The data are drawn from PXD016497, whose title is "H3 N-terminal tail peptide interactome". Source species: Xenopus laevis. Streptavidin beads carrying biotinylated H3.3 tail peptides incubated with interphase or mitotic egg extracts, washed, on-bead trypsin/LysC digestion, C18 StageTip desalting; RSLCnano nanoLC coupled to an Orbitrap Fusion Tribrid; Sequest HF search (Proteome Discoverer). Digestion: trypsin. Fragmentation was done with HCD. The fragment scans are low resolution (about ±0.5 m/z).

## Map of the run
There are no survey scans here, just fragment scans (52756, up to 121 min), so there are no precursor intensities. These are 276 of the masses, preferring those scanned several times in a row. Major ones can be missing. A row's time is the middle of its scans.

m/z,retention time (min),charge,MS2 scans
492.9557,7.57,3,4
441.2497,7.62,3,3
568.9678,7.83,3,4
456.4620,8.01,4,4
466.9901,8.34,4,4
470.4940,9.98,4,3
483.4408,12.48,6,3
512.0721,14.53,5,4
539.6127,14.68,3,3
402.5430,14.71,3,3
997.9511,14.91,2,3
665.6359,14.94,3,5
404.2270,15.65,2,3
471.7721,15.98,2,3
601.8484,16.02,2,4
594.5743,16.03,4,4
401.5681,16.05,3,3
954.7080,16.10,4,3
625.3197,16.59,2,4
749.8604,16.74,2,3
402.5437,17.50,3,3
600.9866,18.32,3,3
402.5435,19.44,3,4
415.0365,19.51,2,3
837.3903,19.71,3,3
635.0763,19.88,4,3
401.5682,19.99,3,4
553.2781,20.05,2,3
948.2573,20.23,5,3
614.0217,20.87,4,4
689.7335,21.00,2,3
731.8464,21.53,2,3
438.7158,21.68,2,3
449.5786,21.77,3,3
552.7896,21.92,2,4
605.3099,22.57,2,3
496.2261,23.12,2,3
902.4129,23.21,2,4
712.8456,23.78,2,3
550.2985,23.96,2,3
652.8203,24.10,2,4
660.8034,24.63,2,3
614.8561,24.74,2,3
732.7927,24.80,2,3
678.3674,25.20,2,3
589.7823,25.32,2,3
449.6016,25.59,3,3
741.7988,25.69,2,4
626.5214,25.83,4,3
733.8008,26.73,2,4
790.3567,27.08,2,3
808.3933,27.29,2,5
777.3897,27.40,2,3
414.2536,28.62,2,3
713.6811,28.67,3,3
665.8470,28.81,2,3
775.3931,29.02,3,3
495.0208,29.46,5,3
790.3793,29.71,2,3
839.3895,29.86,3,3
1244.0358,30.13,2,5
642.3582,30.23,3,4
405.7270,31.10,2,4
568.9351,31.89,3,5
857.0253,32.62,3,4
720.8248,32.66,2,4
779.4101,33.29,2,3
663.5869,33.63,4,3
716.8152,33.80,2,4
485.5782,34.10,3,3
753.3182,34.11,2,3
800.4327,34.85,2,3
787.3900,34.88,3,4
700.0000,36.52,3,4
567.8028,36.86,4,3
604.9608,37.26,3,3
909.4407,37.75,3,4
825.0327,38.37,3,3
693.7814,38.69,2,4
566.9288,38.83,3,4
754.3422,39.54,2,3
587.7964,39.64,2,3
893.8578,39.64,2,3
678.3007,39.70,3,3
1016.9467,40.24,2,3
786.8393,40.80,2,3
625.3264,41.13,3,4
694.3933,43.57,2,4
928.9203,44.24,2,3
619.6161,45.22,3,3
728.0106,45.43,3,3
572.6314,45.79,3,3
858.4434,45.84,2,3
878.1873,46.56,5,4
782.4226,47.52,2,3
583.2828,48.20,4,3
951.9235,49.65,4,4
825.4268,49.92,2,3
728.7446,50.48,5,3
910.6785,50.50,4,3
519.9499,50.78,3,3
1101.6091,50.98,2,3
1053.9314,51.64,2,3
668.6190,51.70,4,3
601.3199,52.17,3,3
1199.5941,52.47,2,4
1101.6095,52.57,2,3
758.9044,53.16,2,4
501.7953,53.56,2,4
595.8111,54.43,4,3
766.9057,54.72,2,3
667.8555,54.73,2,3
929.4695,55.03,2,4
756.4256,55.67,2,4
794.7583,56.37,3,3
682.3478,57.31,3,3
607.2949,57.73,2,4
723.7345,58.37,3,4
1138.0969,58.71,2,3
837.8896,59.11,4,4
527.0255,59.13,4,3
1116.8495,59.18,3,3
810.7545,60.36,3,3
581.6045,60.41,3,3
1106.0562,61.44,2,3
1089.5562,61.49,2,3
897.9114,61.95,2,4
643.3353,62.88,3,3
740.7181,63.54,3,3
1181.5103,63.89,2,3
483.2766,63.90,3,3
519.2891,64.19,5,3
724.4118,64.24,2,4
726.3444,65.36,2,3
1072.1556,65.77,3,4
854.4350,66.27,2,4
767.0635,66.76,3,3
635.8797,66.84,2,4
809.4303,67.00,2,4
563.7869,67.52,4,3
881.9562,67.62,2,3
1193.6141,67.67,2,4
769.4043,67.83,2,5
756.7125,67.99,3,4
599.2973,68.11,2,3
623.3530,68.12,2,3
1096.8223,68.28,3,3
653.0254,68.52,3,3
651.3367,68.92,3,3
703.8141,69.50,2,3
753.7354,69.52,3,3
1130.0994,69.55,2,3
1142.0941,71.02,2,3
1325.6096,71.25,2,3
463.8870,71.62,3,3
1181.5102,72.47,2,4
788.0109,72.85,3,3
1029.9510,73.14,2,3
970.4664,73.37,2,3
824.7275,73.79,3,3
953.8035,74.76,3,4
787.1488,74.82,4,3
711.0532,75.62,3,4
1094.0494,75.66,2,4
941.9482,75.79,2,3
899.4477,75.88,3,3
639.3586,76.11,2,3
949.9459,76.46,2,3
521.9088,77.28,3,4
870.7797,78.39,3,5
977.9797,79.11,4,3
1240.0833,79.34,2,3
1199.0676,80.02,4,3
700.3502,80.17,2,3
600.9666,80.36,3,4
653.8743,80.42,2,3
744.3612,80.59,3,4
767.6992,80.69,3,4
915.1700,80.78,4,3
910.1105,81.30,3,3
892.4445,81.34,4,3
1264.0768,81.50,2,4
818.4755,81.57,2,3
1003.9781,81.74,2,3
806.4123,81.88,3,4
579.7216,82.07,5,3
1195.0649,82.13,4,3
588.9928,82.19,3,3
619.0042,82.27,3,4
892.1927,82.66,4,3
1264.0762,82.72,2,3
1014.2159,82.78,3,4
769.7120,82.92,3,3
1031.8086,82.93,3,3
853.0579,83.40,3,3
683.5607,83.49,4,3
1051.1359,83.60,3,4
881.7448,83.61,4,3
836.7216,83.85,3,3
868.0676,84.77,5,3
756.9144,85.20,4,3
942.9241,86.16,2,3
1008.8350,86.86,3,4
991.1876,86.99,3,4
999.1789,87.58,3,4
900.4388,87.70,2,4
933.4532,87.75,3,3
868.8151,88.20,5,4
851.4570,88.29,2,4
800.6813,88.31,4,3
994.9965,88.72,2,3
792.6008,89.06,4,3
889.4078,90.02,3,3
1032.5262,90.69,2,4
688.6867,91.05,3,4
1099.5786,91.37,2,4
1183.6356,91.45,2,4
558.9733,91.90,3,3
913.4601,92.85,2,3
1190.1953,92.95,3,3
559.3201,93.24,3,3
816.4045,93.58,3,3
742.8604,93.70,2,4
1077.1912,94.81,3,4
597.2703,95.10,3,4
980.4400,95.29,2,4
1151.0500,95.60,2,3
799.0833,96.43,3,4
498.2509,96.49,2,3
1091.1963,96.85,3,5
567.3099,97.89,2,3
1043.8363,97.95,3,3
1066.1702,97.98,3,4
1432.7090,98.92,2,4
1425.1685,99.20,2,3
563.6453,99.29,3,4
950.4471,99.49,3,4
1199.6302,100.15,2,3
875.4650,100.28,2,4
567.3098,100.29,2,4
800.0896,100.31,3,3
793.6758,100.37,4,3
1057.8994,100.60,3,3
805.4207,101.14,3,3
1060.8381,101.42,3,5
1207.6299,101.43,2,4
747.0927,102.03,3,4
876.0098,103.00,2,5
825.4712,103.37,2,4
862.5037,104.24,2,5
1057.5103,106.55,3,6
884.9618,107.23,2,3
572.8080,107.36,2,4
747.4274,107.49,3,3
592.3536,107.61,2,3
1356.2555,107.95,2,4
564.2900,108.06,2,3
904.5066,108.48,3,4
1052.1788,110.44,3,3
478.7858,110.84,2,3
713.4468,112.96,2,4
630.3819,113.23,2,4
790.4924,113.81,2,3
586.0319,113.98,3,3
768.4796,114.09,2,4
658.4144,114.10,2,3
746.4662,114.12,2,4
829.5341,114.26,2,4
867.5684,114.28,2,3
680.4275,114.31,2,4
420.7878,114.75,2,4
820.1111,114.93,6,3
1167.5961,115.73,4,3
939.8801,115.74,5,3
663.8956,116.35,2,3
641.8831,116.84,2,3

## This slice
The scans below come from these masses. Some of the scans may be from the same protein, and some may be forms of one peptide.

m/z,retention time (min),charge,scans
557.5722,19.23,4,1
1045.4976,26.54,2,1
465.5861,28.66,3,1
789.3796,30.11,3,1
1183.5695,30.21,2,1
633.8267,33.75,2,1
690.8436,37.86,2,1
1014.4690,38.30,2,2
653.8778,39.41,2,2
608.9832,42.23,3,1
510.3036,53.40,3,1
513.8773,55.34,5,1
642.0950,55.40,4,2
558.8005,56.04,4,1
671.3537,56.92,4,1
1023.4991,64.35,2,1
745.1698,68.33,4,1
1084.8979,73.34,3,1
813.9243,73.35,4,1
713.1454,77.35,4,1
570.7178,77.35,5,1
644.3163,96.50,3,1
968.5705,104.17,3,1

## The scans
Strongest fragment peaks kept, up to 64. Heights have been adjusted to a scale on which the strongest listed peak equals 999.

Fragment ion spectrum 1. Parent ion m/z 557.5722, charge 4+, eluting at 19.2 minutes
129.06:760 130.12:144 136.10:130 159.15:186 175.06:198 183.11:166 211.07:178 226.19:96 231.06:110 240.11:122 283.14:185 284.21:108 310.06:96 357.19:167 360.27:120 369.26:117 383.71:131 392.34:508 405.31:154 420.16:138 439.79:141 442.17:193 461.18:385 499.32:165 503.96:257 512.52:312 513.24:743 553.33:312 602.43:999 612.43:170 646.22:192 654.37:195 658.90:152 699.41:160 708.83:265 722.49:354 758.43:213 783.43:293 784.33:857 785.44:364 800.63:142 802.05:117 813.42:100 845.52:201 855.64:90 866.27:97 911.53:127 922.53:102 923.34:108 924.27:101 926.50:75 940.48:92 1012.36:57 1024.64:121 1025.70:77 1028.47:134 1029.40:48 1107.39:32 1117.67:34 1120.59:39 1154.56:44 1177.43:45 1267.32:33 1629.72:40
Explained peaks:
- 602.43: y11 2+
- 784.33: y7
- 513.24: b9 2+
- 392.34: b7 2+
- 461.18: y4
- 785.44: y7 M+1
- 722.49: b13 2+
- 783.43: b7
- 175.06: y1
- 654.37: b6
- 357.19: b3
- 183.11: b2-H2O
- 658.90: y12 2+
- 439.79: y12 3+
- 911.53: b8
- 1024.64: b9
- 360.27: y3
- 231.06: y4 2+
- 1025.70: b9 M+1
Putative peptide: SIRPVTEKLPANHPLLTGQR
Est. probability: 99%

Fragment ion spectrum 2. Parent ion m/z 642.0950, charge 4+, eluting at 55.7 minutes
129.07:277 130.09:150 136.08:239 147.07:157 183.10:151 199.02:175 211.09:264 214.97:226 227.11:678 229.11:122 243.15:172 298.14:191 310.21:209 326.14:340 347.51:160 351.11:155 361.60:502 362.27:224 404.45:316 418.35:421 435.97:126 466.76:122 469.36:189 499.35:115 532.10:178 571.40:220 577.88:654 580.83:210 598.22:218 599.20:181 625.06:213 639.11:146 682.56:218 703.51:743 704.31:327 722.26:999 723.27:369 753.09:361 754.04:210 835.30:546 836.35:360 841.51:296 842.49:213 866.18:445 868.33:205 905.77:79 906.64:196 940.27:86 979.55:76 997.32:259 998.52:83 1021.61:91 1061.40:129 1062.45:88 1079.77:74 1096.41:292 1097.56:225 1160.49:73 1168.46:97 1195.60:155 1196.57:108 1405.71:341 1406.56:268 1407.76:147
Explained peaks:
- 722.26: b6
- 703.51: y12 2+
- 577.88: y15 3+
- 835.30: b7
- 361.60: b6 2+
- 866.18: y15 2+
- 418.35: b7 2+
- 723.27: b6 M+1
- 753.09: y13 2+
- 836.35: b7 M+1
- 1405.71: y12
- 1096.41: y9
- 129.07: y1-H2O
- 1406.56: y12 M+1
- 997.32: y8
- 136.08: Y immonium
- 1097.56: y9 M+1
- 598.22: y10 2+
- 625.06: y5
- 580.83: b10 2+
- 868.33: y7
- 469.36: y12 3+
- 199.02: y3 2+
- 147.07: y1
- 351.11: b3
- 1195.60: y10
- 1061.40: b9
- 466.76: b8 2+
- 499.35: y8 2+
- 1196.57: y10 M+1
- 1062.45: b9 M+1
- 998.52: y8 M+1
- 1160.49: b10
Putative peptide: GHRIEEIPEVPLVVEDKVESYK
Est. probability: 99%

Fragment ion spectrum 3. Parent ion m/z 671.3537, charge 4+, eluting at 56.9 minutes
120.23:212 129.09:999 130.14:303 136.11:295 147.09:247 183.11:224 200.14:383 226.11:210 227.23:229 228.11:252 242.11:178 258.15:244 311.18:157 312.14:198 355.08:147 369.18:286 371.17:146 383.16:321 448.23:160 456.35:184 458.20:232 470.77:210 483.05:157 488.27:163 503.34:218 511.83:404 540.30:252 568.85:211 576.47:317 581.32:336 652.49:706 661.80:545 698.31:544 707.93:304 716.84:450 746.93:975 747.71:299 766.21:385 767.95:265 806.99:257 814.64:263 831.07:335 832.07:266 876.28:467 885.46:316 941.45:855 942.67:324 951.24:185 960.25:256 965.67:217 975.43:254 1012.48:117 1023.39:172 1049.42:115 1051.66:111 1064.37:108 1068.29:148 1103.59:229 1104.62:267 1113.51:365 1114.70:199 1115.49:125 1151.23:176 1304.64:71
Explained peaks:
- 652.49: b6 or y12 2+
- 716.84: y13 2+
- 511.83: b9 2+
- 766.21: y14 2+
- 581.32: b5
- 831.07: y15 2+
- 383.16: b7 2+
- 576.47: b10 2+
- 136.11: Y immonium
- 767.95: y21 3+
- 975.43: y8
- 540.30: y4
- 258.15: y2-H2O
- 1103.59: y10
- 1151.23: y21 2+
- 488.27: y8 2+
- 1051.66: y19 2+
Putative peptide: KRPQAALEQEVESLGAHLNAYTTR
Est. probability: 90%

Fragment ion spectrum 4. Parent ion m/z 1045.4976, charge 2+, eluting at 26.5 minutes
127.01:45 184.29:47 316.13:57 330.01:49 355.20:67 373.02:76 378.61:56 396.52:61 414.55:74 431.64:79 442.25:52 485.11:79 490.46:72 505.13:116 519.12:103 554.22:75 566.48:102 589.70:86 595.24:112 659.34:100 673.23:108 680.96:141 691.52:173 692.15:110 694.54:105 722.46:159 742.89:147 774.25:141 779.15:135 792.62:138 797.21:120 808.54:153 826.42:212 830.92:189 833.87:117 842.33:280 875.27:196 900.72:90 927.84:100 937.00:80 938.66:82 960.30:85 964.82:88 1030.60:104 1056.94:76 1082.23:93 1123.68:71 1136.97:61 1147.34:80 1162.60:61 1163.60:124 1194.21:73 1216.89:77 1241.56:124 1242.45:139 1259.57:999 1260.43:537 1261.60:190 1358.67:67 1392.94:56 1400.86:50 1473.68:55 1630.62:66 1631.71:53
Explained peaks:
- 1259.57: y12
- 1260.43: y12 M+1
- 774.25: y7
- 1242.45: y12-NH3
- 1241.56: y12-H2O
- 373.02: b4
- 355.20: b4-H2O
- 1358.67: y13
- 1630.62: y16
- 1162.60: y11
- 1473.68: a16
- 1631.71: y16 M+1
- 442.25: b5-H2O
- 127.01: b2-H2O
Putative peptide: GSNNSGTNVPSSTLGQVSNNR
Est. probability: 90%

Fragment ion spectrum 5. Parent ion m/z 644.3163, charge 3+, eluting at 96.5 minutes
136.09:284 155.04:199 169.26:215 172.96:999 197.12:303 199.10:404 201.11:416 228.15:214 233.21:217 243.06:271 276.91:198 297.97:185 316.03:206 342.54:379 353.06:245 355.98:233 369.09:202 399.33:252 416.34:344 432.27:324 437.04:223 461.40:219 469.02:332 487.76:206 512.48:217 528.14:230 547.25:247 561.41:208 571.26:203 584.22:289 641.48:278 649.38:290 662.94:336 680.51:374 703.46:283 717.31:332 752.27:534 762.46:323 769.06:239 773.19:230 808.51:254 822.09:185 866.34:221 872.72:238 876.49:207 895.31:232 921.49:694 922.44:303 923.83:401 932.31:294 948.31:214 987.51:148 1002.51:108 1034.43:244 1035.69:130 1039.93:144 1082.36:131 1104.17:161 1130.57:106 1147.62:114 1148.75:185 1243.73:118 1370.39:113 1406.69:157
Explained peaks: no ion series assigned
Putative peptide: none found

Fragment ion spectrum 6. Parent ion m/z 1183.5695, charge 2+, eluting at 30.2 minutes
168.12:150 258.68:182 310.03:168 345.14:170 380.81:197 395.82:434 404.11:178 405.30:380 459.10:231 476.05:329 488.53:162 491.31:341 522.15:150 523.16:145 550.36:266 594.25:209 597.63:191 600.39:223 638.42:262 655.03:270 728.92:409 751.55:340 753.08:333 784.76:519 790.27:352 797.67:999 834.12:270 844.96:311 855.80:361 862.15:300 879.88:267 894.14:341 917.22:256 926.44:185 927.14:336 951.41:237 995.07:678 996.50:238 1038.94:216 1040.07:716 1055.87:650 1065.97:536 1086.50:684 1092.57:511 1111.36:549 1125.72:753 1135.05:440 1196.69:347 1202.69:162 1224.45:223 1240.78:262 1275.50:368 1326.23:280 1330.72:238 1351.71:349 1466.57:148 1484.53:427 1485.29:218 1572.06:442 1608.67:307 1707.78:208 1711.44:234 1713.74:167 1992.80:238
Explained peaks:
- 1125.72: y9
- 1040.07: b17 2+
- 1484.53: y12
- 753.08: y6
- 655.03: b5
- 638.42: b5-NH3
- 1240.78: y10
- 996.50: y8
- 1711.44: y14
- 1224.45: b10-NH3
- 404.11: b3-NH3
- 488.53: y4
- 1466.57: b12-H2O or y12-H2O
Putative peptide: KEYSFKVEDDENEHQLSLR
Est. probability: 90%

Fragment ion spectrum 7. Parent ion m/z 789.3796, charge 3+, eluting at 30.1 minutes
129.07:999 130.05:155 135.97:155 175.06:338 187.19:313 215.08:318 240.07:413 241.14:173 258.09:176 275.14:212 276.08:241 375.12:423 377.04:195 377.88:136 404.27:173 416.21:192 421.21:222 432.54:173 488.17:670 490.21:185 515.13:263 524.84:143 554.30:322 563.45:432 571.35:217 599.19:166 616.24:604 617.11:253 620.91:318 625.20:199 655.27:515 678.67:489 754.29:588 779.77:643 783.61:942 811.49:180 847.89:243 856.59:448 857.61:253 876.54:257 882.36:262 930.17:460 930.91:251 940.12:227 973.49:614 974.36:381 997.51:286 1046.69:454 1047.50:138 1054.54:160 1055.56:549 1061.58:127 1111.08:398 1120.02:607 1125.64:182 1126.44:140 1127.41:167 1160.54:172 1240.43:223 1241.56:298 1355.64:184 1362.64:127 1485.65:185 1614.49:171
Same neutral mass as scan 6, at another charge and at about the same time. Shared peaks include scan 6's b5, y4, y9 and y10.
Explained peaks:
- 783.61: precursor-H2O 3+
- 488.17: y4
- 973.49: y16 2+
- 616.24: y5
- 655.27: b5
- 678.67: y11 2+
- 930.17: y15 2+
- 856.59: y14 2+
- 563.45: y9 2+
- 375.12: y3
- 240.07: b2-H2O
- 175.06: y1
- 620.91: y10 2+
- 1241.56: b10
- 882.36: y7 or b7
- 617.11: y5 M+1
- 930.91: b15-H2O 2+
- 940.12: b15 2+
- 1240.43: y10
- 421.21: b3
- 571.35: y14 3+
- 1355.64: y11
- 1125.64: y9
- 258.09: b2
- 404.27: b3-NH3
- 135.97: Y immonium
Putative peptide: KEYSFKVEDDENEHQLSLR
Est. probability: 99%

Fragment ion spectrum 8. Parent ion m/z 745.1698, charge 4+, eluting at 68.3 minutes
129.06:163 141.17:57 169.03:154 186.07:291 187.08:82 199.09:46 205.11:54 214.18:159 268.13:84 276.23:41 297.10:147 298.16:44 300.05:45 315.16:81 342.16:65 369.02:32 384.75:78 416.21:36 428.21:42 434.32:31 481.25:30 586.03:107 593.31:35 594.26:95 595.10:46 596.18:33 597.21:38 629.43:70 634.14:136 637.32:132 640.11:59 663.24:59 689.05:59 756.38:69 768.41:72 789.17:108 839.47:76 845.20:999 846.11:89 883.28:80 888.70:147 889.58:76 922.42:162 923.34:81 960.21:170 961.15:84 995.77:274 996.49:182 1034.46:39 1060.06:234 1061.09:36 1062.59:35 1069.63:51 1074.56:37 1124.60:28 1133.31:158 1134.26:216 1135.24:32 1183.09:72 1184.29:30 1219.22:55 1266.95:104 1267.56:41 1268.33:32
Explained peaks:
- 845.20: y22 3+
- 186.07: a2
- 995.77: y17 2+
- 1060.06: y18 2+
- 996.49: y8-H2O
- 960.21: y16 2+
- 129.06: y1-H2O
- 922.42: y24 3+
- 214.18: b2
- 1133.31: y19 2+
- 297.10: b3-H2O
- 888.70: y23 3+
- 789.17: y20 3+
- 1266.95: y22 2+
- 315.16: b3
- 384.75: y6 2+
- 428.21: b4-H2O
- 416.21: y3
- 434.32: y7 2+
Putative peptide: NVTMPAVFKAPIRPDIVNFVHTNLRK
Est. probability: 90%

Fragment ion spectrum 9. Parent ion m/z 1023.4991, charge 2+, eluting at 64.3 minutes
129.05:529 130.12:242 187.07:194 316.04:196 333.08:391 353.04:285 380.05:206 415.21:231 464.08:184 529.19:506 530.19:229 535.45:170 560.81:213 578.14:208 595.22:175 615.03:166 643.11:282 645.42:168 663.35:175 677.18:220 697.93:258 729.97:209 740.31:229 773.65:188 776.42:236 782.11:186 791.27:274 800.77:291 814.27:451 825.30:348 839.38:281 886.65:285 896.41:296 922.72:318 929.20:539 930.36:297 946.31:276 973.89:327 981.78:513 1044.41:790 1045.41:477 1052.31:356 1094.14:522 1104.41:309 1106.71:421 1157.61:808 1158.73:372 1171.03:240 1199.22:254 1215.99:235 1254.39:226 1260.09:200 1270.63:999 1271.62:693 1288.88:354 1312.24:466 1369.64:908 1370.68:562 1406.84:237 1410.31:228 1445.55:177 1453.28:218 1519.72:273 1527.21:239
Explained peaks:
- 1270.63: y12
- 1369.64: y13
- 1157.61: y11
- 1044.41: y10
- 1271.62: y12 M+1
- 1370.68: y13 M+1
- 929.20: y9
- 529.19: y5
- 1045.41: y10 M+1
- 814.27: y8
- 333.08: y3
- 1158.73: y11 M+1
- 930.36: y9 M+1
- 643.11: y6
- 776.42: b7
- 415.21: y4-NH3
- 530.19: y5 M+1
- 677.18: b6
- 578.14: b5
- 316.04: y3-NH3
- 464.08: b4
Putative peptide: FDSNNVVLIDDNGNPVGTR
Est. probability: 99%

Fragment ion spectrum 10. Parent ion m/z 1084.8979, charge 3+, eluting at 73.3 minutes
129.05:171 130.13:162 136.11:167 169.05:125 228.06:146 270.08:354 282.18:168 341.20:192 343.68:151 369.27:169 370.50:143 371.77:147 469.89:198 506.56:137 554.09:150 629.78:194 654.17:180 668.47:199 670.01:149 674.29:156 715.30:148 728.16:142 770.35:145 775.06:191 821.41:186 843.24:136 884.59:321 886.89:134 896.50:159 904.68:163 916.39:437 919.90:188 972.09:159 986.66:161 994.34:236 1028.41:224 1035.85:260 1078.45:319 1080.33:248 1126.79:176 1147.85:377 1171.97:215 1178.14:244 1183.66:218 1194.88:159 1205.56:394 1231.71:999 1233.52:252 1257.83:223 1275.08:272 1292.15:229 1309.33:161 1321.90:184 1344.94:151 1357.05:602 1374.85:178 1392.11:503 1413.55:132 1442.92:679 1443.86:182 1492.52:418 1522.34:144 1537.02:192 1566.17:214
Explained peaks:
- 1231.71: y22 2+
- 1442.92: y26 2+
- 1357.05: y24 2+
- 1392.11: y25 2+
- 916.39: y8
- 1492.52: y27 2+
- 270.08: b3
- 1275.08: y23 2+
- 1028.41: y28 3+
- 341.20: a4
- 1126.79: y20 2+
- 129.05: y1-H2O
- 369.27: b4
- 136.11: Y immonium
- 715.30: y6-NH3
Putative peptide: GIVVTAYSPLGSPDRPWAKPEDPSLLEETK
Est. probability: 90%

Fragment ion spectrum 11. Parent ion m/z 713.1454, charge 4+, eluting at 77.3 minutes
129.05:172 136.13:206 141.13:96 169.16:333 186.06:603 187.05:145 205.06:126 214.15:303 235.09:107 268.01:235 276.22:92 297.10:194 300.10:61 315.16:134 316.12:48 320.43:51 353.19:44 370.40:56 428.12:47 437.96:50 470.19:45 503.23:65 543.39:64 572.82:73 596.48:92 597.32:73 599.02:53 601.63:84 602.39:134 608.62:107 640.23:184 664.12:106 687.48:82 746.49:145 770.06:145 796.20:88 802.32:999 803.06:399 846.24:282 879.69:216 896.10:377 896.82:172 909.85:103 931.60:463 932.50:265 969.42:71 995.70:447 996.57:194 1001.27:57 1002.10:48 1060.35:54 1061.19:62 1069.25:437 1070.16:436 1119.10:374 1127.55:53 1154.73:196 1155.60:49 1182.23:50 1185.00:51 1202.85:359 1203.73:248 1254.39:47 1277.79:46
Compared with scan 8, the neutral mass is about 128.10 Da lighter. Shared peaks include scan 8's b2 and b3. Moved by the same mass, divided by the ion's charge: that scan's y7 2+ to 370.40 (y6 2+ here), y16 2+ to 896.10 (y15 2+ here), y17 2+ to 931.60 (y16 2+ here), y18 2+ to 995.70 (y17 2+ here), y19 2+ to 1069.25 (y18 2+ here).
Explained peaks:
- 802.32: y21 3+
- 186.06: a2
- 931.60: y16 2+
- 995.70: y17 2+
- 1069.25: y18 2+
- 896.10: y15 2+
- 1119.10: y19 2+
- 1202.85: y21 2+
- 214.15: b2
- 846.24: y22 3+
- 879.69: y23 3+
- 297.10: b3-H2O
- 640.23: y5
- 770.06: y20 3+
- 746.49: y19 3+
- 315.16: b3
- 664.12: y17 3+ or y11 2+
- 503.23: y4
- 543.39: b5
- 370.40: y6 2+
- 428.12: b4-H2O
Putative peptide: NVTMPAVFKAPIRPDIVNFVHTNLR
Est. probability: 99%

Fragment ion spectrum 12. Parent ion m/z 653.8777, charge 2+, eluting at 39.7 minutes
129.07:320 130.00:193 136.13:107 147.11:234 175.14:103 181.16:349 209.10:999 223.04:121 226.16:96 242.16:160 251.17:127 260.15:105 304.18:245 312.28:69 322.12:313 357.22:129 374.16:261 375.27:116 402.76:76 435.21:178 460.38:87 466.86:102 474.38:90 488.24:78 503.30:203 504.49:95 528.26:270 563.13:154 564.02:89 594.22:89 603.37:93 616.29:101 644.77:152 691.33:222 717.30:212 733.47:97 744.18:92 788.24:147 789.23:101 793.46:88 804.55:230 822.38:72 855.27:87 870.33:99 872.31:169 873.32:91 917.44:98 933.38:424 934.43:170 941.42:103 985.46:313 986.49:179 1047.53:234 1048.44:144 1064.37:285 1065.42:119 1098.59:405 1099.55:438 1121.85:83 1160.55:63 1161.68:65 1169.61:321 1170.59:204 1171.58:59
Explained peaks:
- 209.10: b2
- 933.38: b8
- 1098.59: y9
- 181.16: a2
- 1169.61: y10
- 129.07: y1-H2O
- 322.12: b3
- 985.46: y8
- 374.16: y3
- 304.18: b3-H2O
- 1047.53: b9
- 147.11: y1
- 804.55: b7
- 691.33: b6
- 1170.59: y10 M+1
- 503.30: y4
- 986.49: y8 M+1
- 435.21: b4
- 934.43: b8 M+1
- 872.31: y7
- 242.16: y2-H2O
- 563.13: b5
- 644.77: precursor-H2O 2+
- 1048.44: b9 M+1
- 260.15: y2
- 616.29: y5
- 873.32: y7 M+1
- 402.76: b7 2+
- 1160.55: b10
Putative peptide: HAILQQLENIK
Est. probability: 99%

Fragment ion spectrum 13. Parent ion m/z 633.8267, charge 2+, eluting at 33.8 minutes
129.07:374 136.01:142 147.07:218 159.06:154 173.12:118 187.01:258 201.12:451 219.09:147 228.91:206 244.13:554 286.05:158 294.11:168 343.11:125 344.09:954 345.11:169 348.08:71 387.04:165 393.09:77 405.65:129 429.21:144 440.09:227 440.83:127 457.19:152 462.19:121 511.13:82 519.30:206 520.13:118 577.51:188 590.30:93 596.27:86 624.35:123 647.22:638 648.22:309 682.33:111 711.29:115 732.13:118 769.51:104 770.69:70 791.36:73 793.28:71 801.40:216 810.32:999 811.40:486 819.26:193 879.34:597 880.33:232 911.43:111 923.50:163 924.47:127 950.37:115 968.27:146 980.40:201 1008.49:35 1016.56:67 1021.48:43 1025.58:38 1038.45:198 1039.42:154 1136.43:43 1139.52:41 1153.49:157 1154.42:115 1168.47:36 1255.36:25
Explained peaks:
- 810.32: y6
- 344.09: b3
- 647.22: y5
- 811.40: y6 M+1
- 201.12: a2
- 129.07: y1-H2O
- 648.22: y5 M+1
- 147.07: y1
- 228.91: b2
- 1038.45: y8
- 923.50: y7
- 286.05: y2-NH3
- 1153.49: y9
- 1039.42: y8 M+1
- 159.06: W immonium
- 457.19: b4
- 429.21: a4
- 136.01: Y immonium
- 405.65: y6 2+
- 462.19: y7 2+
- 1154.42: y9 M+1
- 590.30: y4
- 793.28: y6-NH3
- 1136.43: y9-NH3
- 1021.48: y8-NH3
Putative peptide: LDDLYGTWRK
Est. probability: 99%

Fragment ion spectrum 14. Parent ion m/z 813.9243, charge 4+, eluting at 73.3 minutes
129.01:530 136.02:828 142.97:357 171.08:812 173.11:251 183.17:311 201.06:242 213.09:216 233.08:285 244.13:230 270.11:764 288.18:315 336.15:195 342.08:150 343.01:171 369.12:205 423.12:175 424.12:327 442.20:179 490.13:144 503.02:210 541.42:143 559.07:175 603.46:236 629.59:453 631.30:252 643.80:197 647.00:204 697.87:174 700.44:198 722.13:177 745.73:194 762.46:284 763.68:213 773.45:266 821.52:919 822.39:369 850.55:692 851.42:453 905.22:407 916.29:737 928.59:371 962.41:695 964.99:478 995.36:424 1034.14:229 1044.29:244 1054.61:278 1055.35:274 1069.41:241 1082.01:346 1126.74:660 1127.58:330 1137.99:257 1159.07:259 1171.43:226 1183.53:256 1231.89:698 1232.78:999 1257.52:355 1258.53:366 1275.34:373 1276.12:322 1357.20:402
Same neutral mass as scan 10, in a different charge state and at about the same time. Shared peaks include scan 10's b3, b4, y8, y20 2+, y22 2+ and y23 2+.
Explained peaks:
- 821.52: y22 3+
- 136.02: Y immonium
- 171.08: b2
- 270.11: b3
- 916.29: y8
- 1231.89: y22 2+
- 962.41: y26 3+
- 850.55: y23 3+
- 1126.74: y20 2+
- 129.01: y1-H2O
- 995.36: y27 3+
- 1275.34: y23 2+
- 928.59: y25 3+
- 142.97: a2
- 1257.52: y11
- 1054.61: y18 2+
- 1183.53: y21 2+
- 369.12: b4
- 442.20: a5
Putative peptide: GIVVTAYSPLGSPDRPWAKPEDPSLLEETK
Est. probability: 90%

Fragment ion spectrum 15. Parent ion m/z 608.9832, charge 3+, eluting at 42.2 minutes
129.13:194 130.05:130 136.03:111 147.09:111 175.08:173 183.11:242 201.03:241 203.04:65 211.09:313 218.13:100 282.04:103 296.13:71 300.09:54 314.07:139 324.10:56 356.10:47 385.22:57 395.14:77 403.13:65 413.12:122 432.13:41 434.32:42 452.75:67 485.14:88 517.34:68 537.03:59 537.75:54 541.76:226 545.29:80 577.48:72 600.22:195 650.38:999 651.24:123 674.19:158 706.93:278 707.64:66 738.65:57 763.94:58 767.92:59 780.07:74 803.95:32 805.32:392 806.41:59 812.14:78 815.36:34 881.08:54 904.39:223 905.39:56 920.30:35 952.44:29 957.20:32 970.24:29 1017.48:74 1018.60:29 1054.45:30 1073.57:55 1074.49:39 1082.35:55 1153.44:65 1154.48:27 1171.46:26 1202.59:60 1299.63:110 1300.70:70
Explained peaks:
- 650.38: y11 2+
- 706.93: y12 2+
- 201.03: y2-NH3
- 541.76: y14 3+
- 129.13: y1-H2O
- 175.08: a2
- 314.07: y3-NH3
- 413.12: b4
- 147.09: y1
- 1299.63: y11
- 282.04: b3-H2O
- 218.13: y2
- 812.14: y14 2+
- 395.14: b4-H2O
- 1300.70: y11 M+1
- 203.04: b2
- 1202.59: y10
- 1073.57: y9
- 300.09: b3
- 1074.49: y9 M+1
- 815.36: y7
Putative peptide: DSPLLPEEEEQRAIAK
Est. probability: 99%

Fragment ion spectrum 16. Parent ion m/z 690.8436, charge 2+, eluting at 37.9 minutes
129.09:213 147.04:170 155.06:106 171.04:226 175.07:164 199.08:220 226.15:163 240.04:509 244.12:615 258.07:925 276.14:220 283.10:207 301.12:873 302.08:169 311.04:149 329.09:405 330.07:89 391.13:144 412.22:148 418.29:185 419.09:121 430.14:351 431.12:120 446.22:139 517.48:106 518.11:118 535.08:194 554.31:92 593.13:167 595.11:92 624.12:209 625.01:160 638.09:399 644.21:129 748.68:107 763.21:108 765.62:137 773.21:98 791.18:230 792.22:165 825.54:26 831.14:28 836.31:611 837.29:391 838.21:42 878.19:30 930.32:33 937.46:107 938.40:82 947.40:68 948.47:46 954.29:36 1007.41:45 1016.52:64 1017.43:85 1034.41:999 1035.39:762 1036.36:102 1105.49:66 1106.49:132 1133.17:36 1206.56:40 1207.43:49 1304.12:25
Explained peaks:
- 1034.41: y9
- 258.07: b3-H2O
- 1035.39: y9 M+1
- 244.12: y2
- 836.31: y7
- 329.09: b4-H2O
- 837.29: y7 M+1
- 276.14: b3
- 129.09: y1-H2O
- 624.12: b7-H2O
- 147.04: y1 or a2
- 175.07: b2
- 226.15: y2-H2O
- 391.13: y3
- 518.11: y9 2+
- 937.46: y8
- 554.31: y4
- 1017.43: y9-NH3
- 938.40: y8 M+1
- 1105.49: y10
- 1016.52: y9-H2O
Putative peptide: SSTAPTPNAYFPK
Est. probability: 99%

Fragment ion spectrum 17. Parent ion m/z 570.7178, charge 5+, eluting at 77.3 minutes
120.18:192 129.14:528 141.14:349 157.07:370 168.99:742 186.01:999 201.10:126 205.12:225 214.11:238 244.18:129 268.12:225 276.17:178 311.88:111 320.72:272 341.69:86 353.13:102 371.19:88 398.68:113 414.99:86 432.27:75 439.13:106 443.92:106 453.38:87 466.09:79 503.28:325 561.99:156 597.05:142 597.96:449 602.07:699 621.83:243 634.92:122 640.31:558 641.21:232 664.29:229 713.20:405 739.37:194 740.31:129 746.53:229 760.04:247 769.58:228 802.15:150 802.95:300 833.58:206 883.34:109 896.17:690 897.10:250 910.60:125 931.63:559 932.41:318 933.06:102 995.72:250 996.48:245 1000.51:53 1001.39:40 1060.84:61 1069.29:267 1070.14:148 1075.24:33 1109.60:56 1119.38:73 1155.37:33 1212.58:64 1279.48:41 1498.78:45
Same neutral mass as scan 11, at another charge and at about the same time. Recurring here: that scan's b2, y4, y5, y15 2+, y16 2+, y17 2+, y18 2+ and y21 3+.
Explained peaks:
- 186.01: a2
- 896.17: y15 2+
- 931.63: y16 2+
- 640.31: y5
- 597.96: y15 3+
- 157.07: y1-H2O
- 503.28: y4
- 320.72: y5 2+
- 1069.29: y18 2+
- 995.72: y17 2+
- 214.11: b2
- 641.21: y5 M+1
- 664.29: y17 3+ or y11 2+
- 739.37: y6
- 120.18: F immonium
- 802.15: y21 3+
- 443.92: y7 2+
- 1212.58: y10
- 1109.60: y19-H2O 2+
- 1000.51: y8
- 1001.39: y8 M+1
Putative peptide: NVTMPAVFKAPIRPDIVNFVHTNLR
Est. probability: 99%

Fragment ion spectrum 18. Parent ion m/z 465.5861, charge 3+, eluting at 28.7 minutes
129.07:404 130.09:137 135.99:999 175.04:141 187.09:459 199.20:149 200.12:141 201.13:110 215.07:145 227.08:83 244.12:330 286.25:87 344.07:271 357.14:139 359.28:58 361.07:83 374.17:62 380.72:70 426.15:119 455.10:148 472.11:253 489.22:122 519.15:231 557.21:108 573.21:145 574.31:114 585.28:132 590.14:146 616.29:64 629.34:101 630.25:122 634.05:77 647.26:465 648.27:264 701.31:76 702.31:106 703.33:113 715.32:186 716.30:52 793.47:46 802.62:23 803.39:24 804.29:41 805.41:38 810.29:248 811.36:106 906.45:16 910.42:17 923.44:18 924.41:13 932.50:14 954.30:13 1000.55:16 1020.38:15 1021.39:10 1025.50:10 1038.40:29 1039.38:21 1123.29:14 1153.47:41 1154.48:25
Relative to scan 13, the neutral mass is about 128.10 Da heavier. Recurring here: scan 13's y4, y5, y6, y7, y8 and y9. Shifted by that mass: scan 13's b2 to 357.14 (b3 here), b3 to 472.11 (b4 here), b4 to 585.28 (b5 here).
Explained peaks:
- 135.99: Y immonium
- 647.26: y5
- 129.07: y1-H2O
- 472.11: b4
- 810.29: y6
- 455.10: b4-NH3
- 590.14: y4
- 573.21: y4-NH3
- 357.14: b3
- 585.28: b5
- 630.25: y5-NH3
- 489.22: y3
- 811.36: y6 M+1
- 634.05: y10 2+
- 1153.47: y9
- 1038.40: y8
- 1154.48: y9 M+1
- 1039.38: y8 M+1
- 923.44: y7
- 906.45: b8
- 924.41: y7 M+1
Putative peptide: KLDDLYGTWRK
Est. probability: 99%

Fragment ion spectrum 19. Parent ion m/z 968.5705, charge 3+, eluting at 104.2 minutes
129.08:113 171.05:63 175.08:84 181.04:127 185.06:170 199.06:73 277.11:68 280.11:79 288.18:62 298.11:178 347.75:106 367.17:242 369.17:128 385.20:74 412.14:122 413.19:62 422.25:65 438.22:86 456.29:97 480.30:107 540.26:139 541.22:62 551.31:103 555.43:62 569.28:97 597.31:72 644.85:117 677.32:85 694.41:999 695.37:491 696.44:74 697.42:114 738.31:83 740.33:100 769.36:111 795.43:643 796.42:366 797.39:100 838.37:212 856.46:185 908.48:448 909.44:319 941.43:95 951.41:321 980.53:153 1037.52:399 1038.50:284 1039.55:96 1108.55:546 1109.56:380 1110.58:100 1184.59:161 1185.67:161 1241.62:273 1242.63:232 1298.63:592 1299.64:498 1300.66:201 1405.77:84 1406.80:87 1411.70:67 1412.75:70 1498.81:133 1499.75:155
Explained peaks:
- 694.41: y6
- 795.43: y7
- 1298.63: y12
- 1108.55: b11
- 1299.64: y12 M+1
- 695.37: y6 M+1
- 908.48: y8
- 1037.52: y9
- 1109.56: b11 M+1
- 796.42: y7 M+1
- 909.44: y8 M+1
- 1038.50: y9 M+1
- 1241.62: y11
- 1242.63: y11 M+1
- 298.11: b3
- 185.06: b2
- 1184.59: y10
- 1499.75: y14 M+1
- 980.53: b10
- 1498.81: y14
- 369.17: b4
- 697.42: b7
- 347.75: y6 2+
- 551.31: b6-H2O
- 456.29: b5
- 569.28: b6
- 1406.80: b14 M+1
- 438.22: b5-H2O
- 677.32: y6-NH3
- 175.08: y1
- 1405.77: b14
- 738.31: b15-NH3 2+ or b15-H2O 2+
- 280.11: b3-H2O
- 597.31: y5
- 1412.75: y13 M+1
- 1411.70: y13
- 288.18: y2
Putative peptide: IALASLKPSVQPTVSLGGFEITPPVILR
Est. probability: 99%

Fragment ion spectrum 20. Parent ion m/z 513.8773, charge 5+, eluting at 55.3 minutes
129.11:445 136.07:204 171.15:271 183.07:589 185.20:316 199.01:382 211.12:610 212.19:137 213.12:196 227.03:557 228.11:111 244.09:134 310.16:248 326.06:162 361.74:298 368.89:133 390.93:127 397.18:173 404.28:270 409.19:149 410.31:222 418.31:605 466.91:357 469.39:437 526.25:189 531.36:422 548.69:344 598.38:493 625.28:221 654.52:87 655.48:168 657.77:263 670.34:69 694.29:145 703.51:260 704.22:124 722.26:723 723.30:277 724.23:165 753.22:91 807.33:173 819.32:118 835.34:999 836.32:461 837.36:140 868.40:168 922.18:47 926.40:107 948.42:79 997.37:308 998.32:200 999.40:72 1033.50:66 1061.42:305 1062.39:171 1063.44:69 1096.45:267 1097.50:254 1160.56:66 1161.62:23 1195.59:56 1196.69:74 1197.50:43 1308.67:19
The same neutral mass as scan 2, at another charge and at about the same time. Shared peaks include scan 2's y5, y7, y8, y9, y10, y10 2+, y12 2+ and y12 3+.
Explained peaks:
- 835.34: b7
- 722.26: b6
- 418.31: b7 2+
- 598.38: y10 2+
- 836.32: b7 M+1
- 129.11: y1-H2O
- 469.39: y12 3+
- 531.36: b9 2+
- 199.01: y3 2+
- 466.91: b8 2+
- 548.69: y9 2+
- 997.37: y8
- 1061.42: b9
- 361.74: b6 2+
- 723.30: b6 M+1
- 1096.45: y9
- 703.51: y12 2+
- 310.16: y2
- 625.28: y5
- 136.07: Y immonium
- 998.32: y8 M+1
- 526.25: y4
- 397.18: y3
- 807.33: a7 or b21 3+
- 1062.39: b9 M+1
- 868.40: y7
- 694.29: a6 or y12-H2O 2+
- 704.22: b6-H2O
- 753.22: y6 or y13 2+
- 1033.50: a9
- 1160.56: b10
- 1195.59: y10
- 1161.62: b10 M+1
- 1308.67: y11
Putative peptide: GHRIEEIPEVPLVVEDKVESYK
Est. probability: 99%

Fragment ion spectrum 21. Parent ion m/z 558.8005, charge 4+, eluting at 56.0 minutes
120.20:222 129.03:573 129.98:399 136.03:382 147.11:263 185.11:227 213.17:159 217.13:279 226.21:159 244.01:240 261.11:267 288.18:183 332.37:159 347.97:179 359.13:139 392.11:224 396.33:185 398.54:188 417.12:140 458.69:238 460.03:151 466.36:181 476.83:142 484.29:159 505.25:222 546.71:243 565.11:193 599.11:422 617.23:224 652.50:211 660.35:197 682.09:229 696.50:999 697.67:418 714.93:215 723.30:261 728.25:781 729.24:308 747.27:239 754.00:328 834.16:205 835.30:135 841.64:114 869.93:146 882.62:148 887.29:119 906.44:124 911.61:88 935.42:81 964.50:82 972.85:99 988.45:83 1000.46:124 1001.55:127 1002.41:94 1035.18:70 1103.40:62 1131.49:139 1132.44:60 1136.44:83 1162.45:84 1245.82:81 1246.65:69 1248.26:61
Explained peaks:
- 696.50: y12 2+
- 728.25: b7
- 129.03: y1-H2O
- 599.11: b11 2+ or b6
- 729.24: b7 M+1
- 261.11: y2
- 147.11: y1
- 747.27: b14 2+
- 392.11: y3
- 505.25: y4
- 484.29: b5
Putative peptide: KGLNADEISLRPAQSFLMNK
Est. probability: 99%

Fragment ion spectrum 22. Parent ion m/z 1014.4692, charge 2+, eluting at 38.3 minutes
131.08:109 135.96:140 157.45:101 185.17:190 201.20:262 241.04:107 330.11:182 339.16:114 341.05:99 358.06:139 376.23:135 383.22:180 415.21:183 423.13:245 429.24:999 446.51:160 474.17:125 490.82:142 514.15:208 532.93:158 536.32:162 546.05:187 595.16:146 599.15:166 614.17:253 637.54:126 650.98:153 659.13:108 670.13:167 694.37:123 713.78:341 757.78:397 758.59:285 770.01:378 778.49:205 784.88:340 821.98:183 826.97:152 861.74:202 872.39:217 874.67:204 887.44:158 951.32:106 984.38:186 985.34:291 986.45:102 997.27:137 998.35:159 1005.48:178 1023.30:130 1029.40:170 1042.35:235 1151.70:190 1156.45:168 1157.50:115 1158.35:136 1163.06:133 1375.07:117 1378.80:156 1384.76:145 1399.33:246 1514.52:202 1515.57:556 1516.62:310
Explained peaks:
- 429.24: y4
- 757.78: y15 2+
- 614.17: y6
- 872.39: b8
- 514.15: b5
- 1514.52: y15
- 185.17: b2
- 984.38: y10
- 415.21: a4
- 1005.48: precursor-H2O 2+
- 1156.45: y12
- 887.44: y9
- 1157.50: y12 M+1
Putative peptide: LAEEAPNFDGPSADGQPGQK
Est. probability: 90%

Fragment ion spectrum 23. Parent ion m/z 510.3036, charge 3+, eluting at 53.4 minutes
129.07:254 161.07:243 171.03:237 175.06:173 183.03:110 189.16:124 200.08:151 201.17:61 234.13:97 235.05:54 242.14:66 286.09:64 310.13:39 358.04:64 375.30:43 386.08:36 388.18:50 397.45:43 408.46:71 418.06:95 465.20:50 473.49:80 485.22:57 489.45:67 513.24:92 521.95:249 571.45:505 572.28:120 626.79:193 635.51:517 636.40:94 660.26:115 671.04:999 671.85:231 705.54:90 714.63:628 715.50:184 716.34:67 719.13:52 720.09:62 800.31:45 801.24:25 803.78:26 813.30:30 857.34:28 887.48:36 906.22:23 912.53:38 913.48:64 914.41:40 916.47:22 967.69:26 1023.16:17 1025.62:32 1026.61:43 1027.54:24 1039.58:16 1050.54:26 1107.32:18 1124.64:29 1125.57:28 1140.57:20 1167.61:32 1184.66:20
Explained peaks:
- 671.04: y11 2+
- 714.63: y12 2+
- 635.51: y10 2+
- 571.45: y9 2+
- 521.95: y8 2+
- 161.07: a2
- 171.03: b2-H2O
- 626.79: y10-NH3 2+ or y10-H2O 2+
- 175.06: y1
- 189.16: b2
- 660.26: y5
- 513.24: y4
- 705.54: y12-H2O 2+
- 242.14: b3-H2O
- 286.09: y2-NH3
- 465.20: y7 2+
- 388.18: b4
- 912.53: y7-NH3
- 1025.62: y8-NH3
Putative peptide: TSAQVLIRFPIQR
Est. probability: 99%

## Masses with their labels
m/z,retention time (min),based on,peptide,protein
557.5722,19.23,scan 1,SIRPVTEKLPANHPLLTGQR,atp6v1a.L
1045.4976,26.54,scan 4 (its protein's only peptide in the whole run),GSNNSGTNVPSSTLGQVSNNR,tnrc6a.S (rests on one peptide)
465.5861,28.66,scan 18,KLDDLYGTWRK,rpl4-b (or a close relative)
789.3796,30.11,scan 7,KEYSFKVEDDENEHQLSLR,npm1
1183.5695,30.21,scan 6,KEYSFKVEDDENEHQLSLR,npm1
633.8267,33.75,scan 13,LDDLYGTWRK,rpl4-b (or a close relative)
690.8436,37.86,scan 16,SSTAPTPNAYFPK,plaa
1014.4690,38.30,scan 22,LAEEAPNFDGPSADGQPGQK,a variant or close relative of NAT1
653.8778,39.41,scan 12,HAILQQLENIK,rpl4-b (or a close relative)
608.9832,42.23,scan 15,DSPLLPEEEEQRAIAK,NAT1
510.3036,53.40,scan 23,TSAQVLIRFPIQR,akr1b1.S
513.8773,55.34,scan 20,GHRIEEIPEVPLVVEDKVESYK,rpl4-b (or a close relative)
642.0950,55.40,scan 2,GHRIEEIPEVPLVVEDKVESYK,rpl4-b (or a close relative)
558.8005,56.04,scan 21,KGLNADEISLRPAQSFLMNK,a variant or close relative of NAT1
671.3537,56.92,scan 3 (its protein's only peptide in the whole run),KRPQAALEQEVESLGAHLNAYTTR,"Cytochrome b-c1 complex subunit 1, mitochondrial (A0A974D564) (rests on one peptide)"
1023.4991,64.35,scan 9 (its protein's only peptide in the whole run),FDSNNVVLIDDNGNPVGTR,mrpl14.L (rests on one peptide)
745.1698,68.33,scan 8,NVTMPAVFKAPIRPDIVNFVHTNLRK,rpl4-b
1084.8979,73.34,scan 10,GIVVTAYSPLGSPDRPWAKPEDPSLLEETK,akr1b1.S
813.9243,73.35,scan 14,GIVVTAYSPLGSPDRPWAKPEDPSLLEETK,akr1b1.S
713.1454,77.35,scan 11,NVTMPAVFKAPIRPDIVNFVHTNLR,rpl4-b
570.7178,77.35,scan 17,NVTMPAVFKAPIRPDIVNFVHTNLR,rpl4-b
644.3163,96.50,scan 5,no label,-
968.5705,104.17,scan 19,IALASLKPSVQPTVSLGGFEITPPVILR,npm1

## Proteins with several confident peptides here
- Scans 2, 8, 11, 12, 13, 17, 18 and 20: 6 peptides of Large ribosomal subunit protein uL4B (rpl4-b, P02385). These scans cover residues 25-50, 145-166, 263-273 and 342-352 of its 401 residues. 4 of the peptides could also come from a close relative.
- Scans 6, 7 and 19: 2 peptides of Nucleophosmin (npm1, P07222). These scans cover residues 29-47 and 76-103 of its 299 residues.
- Scans 10, 14 and 23: 2 peptides of aldose reductase (akr1b1.S, Q6PAB5). These scans cover residues 206-235 and 246-258 of its 318 residues.
- Scans 15, 21 and 22: 3 peptides of Eukaryotic translation initiation factor 4 gamma 2 (NAT1, Q5KTT8) or of its close relatives.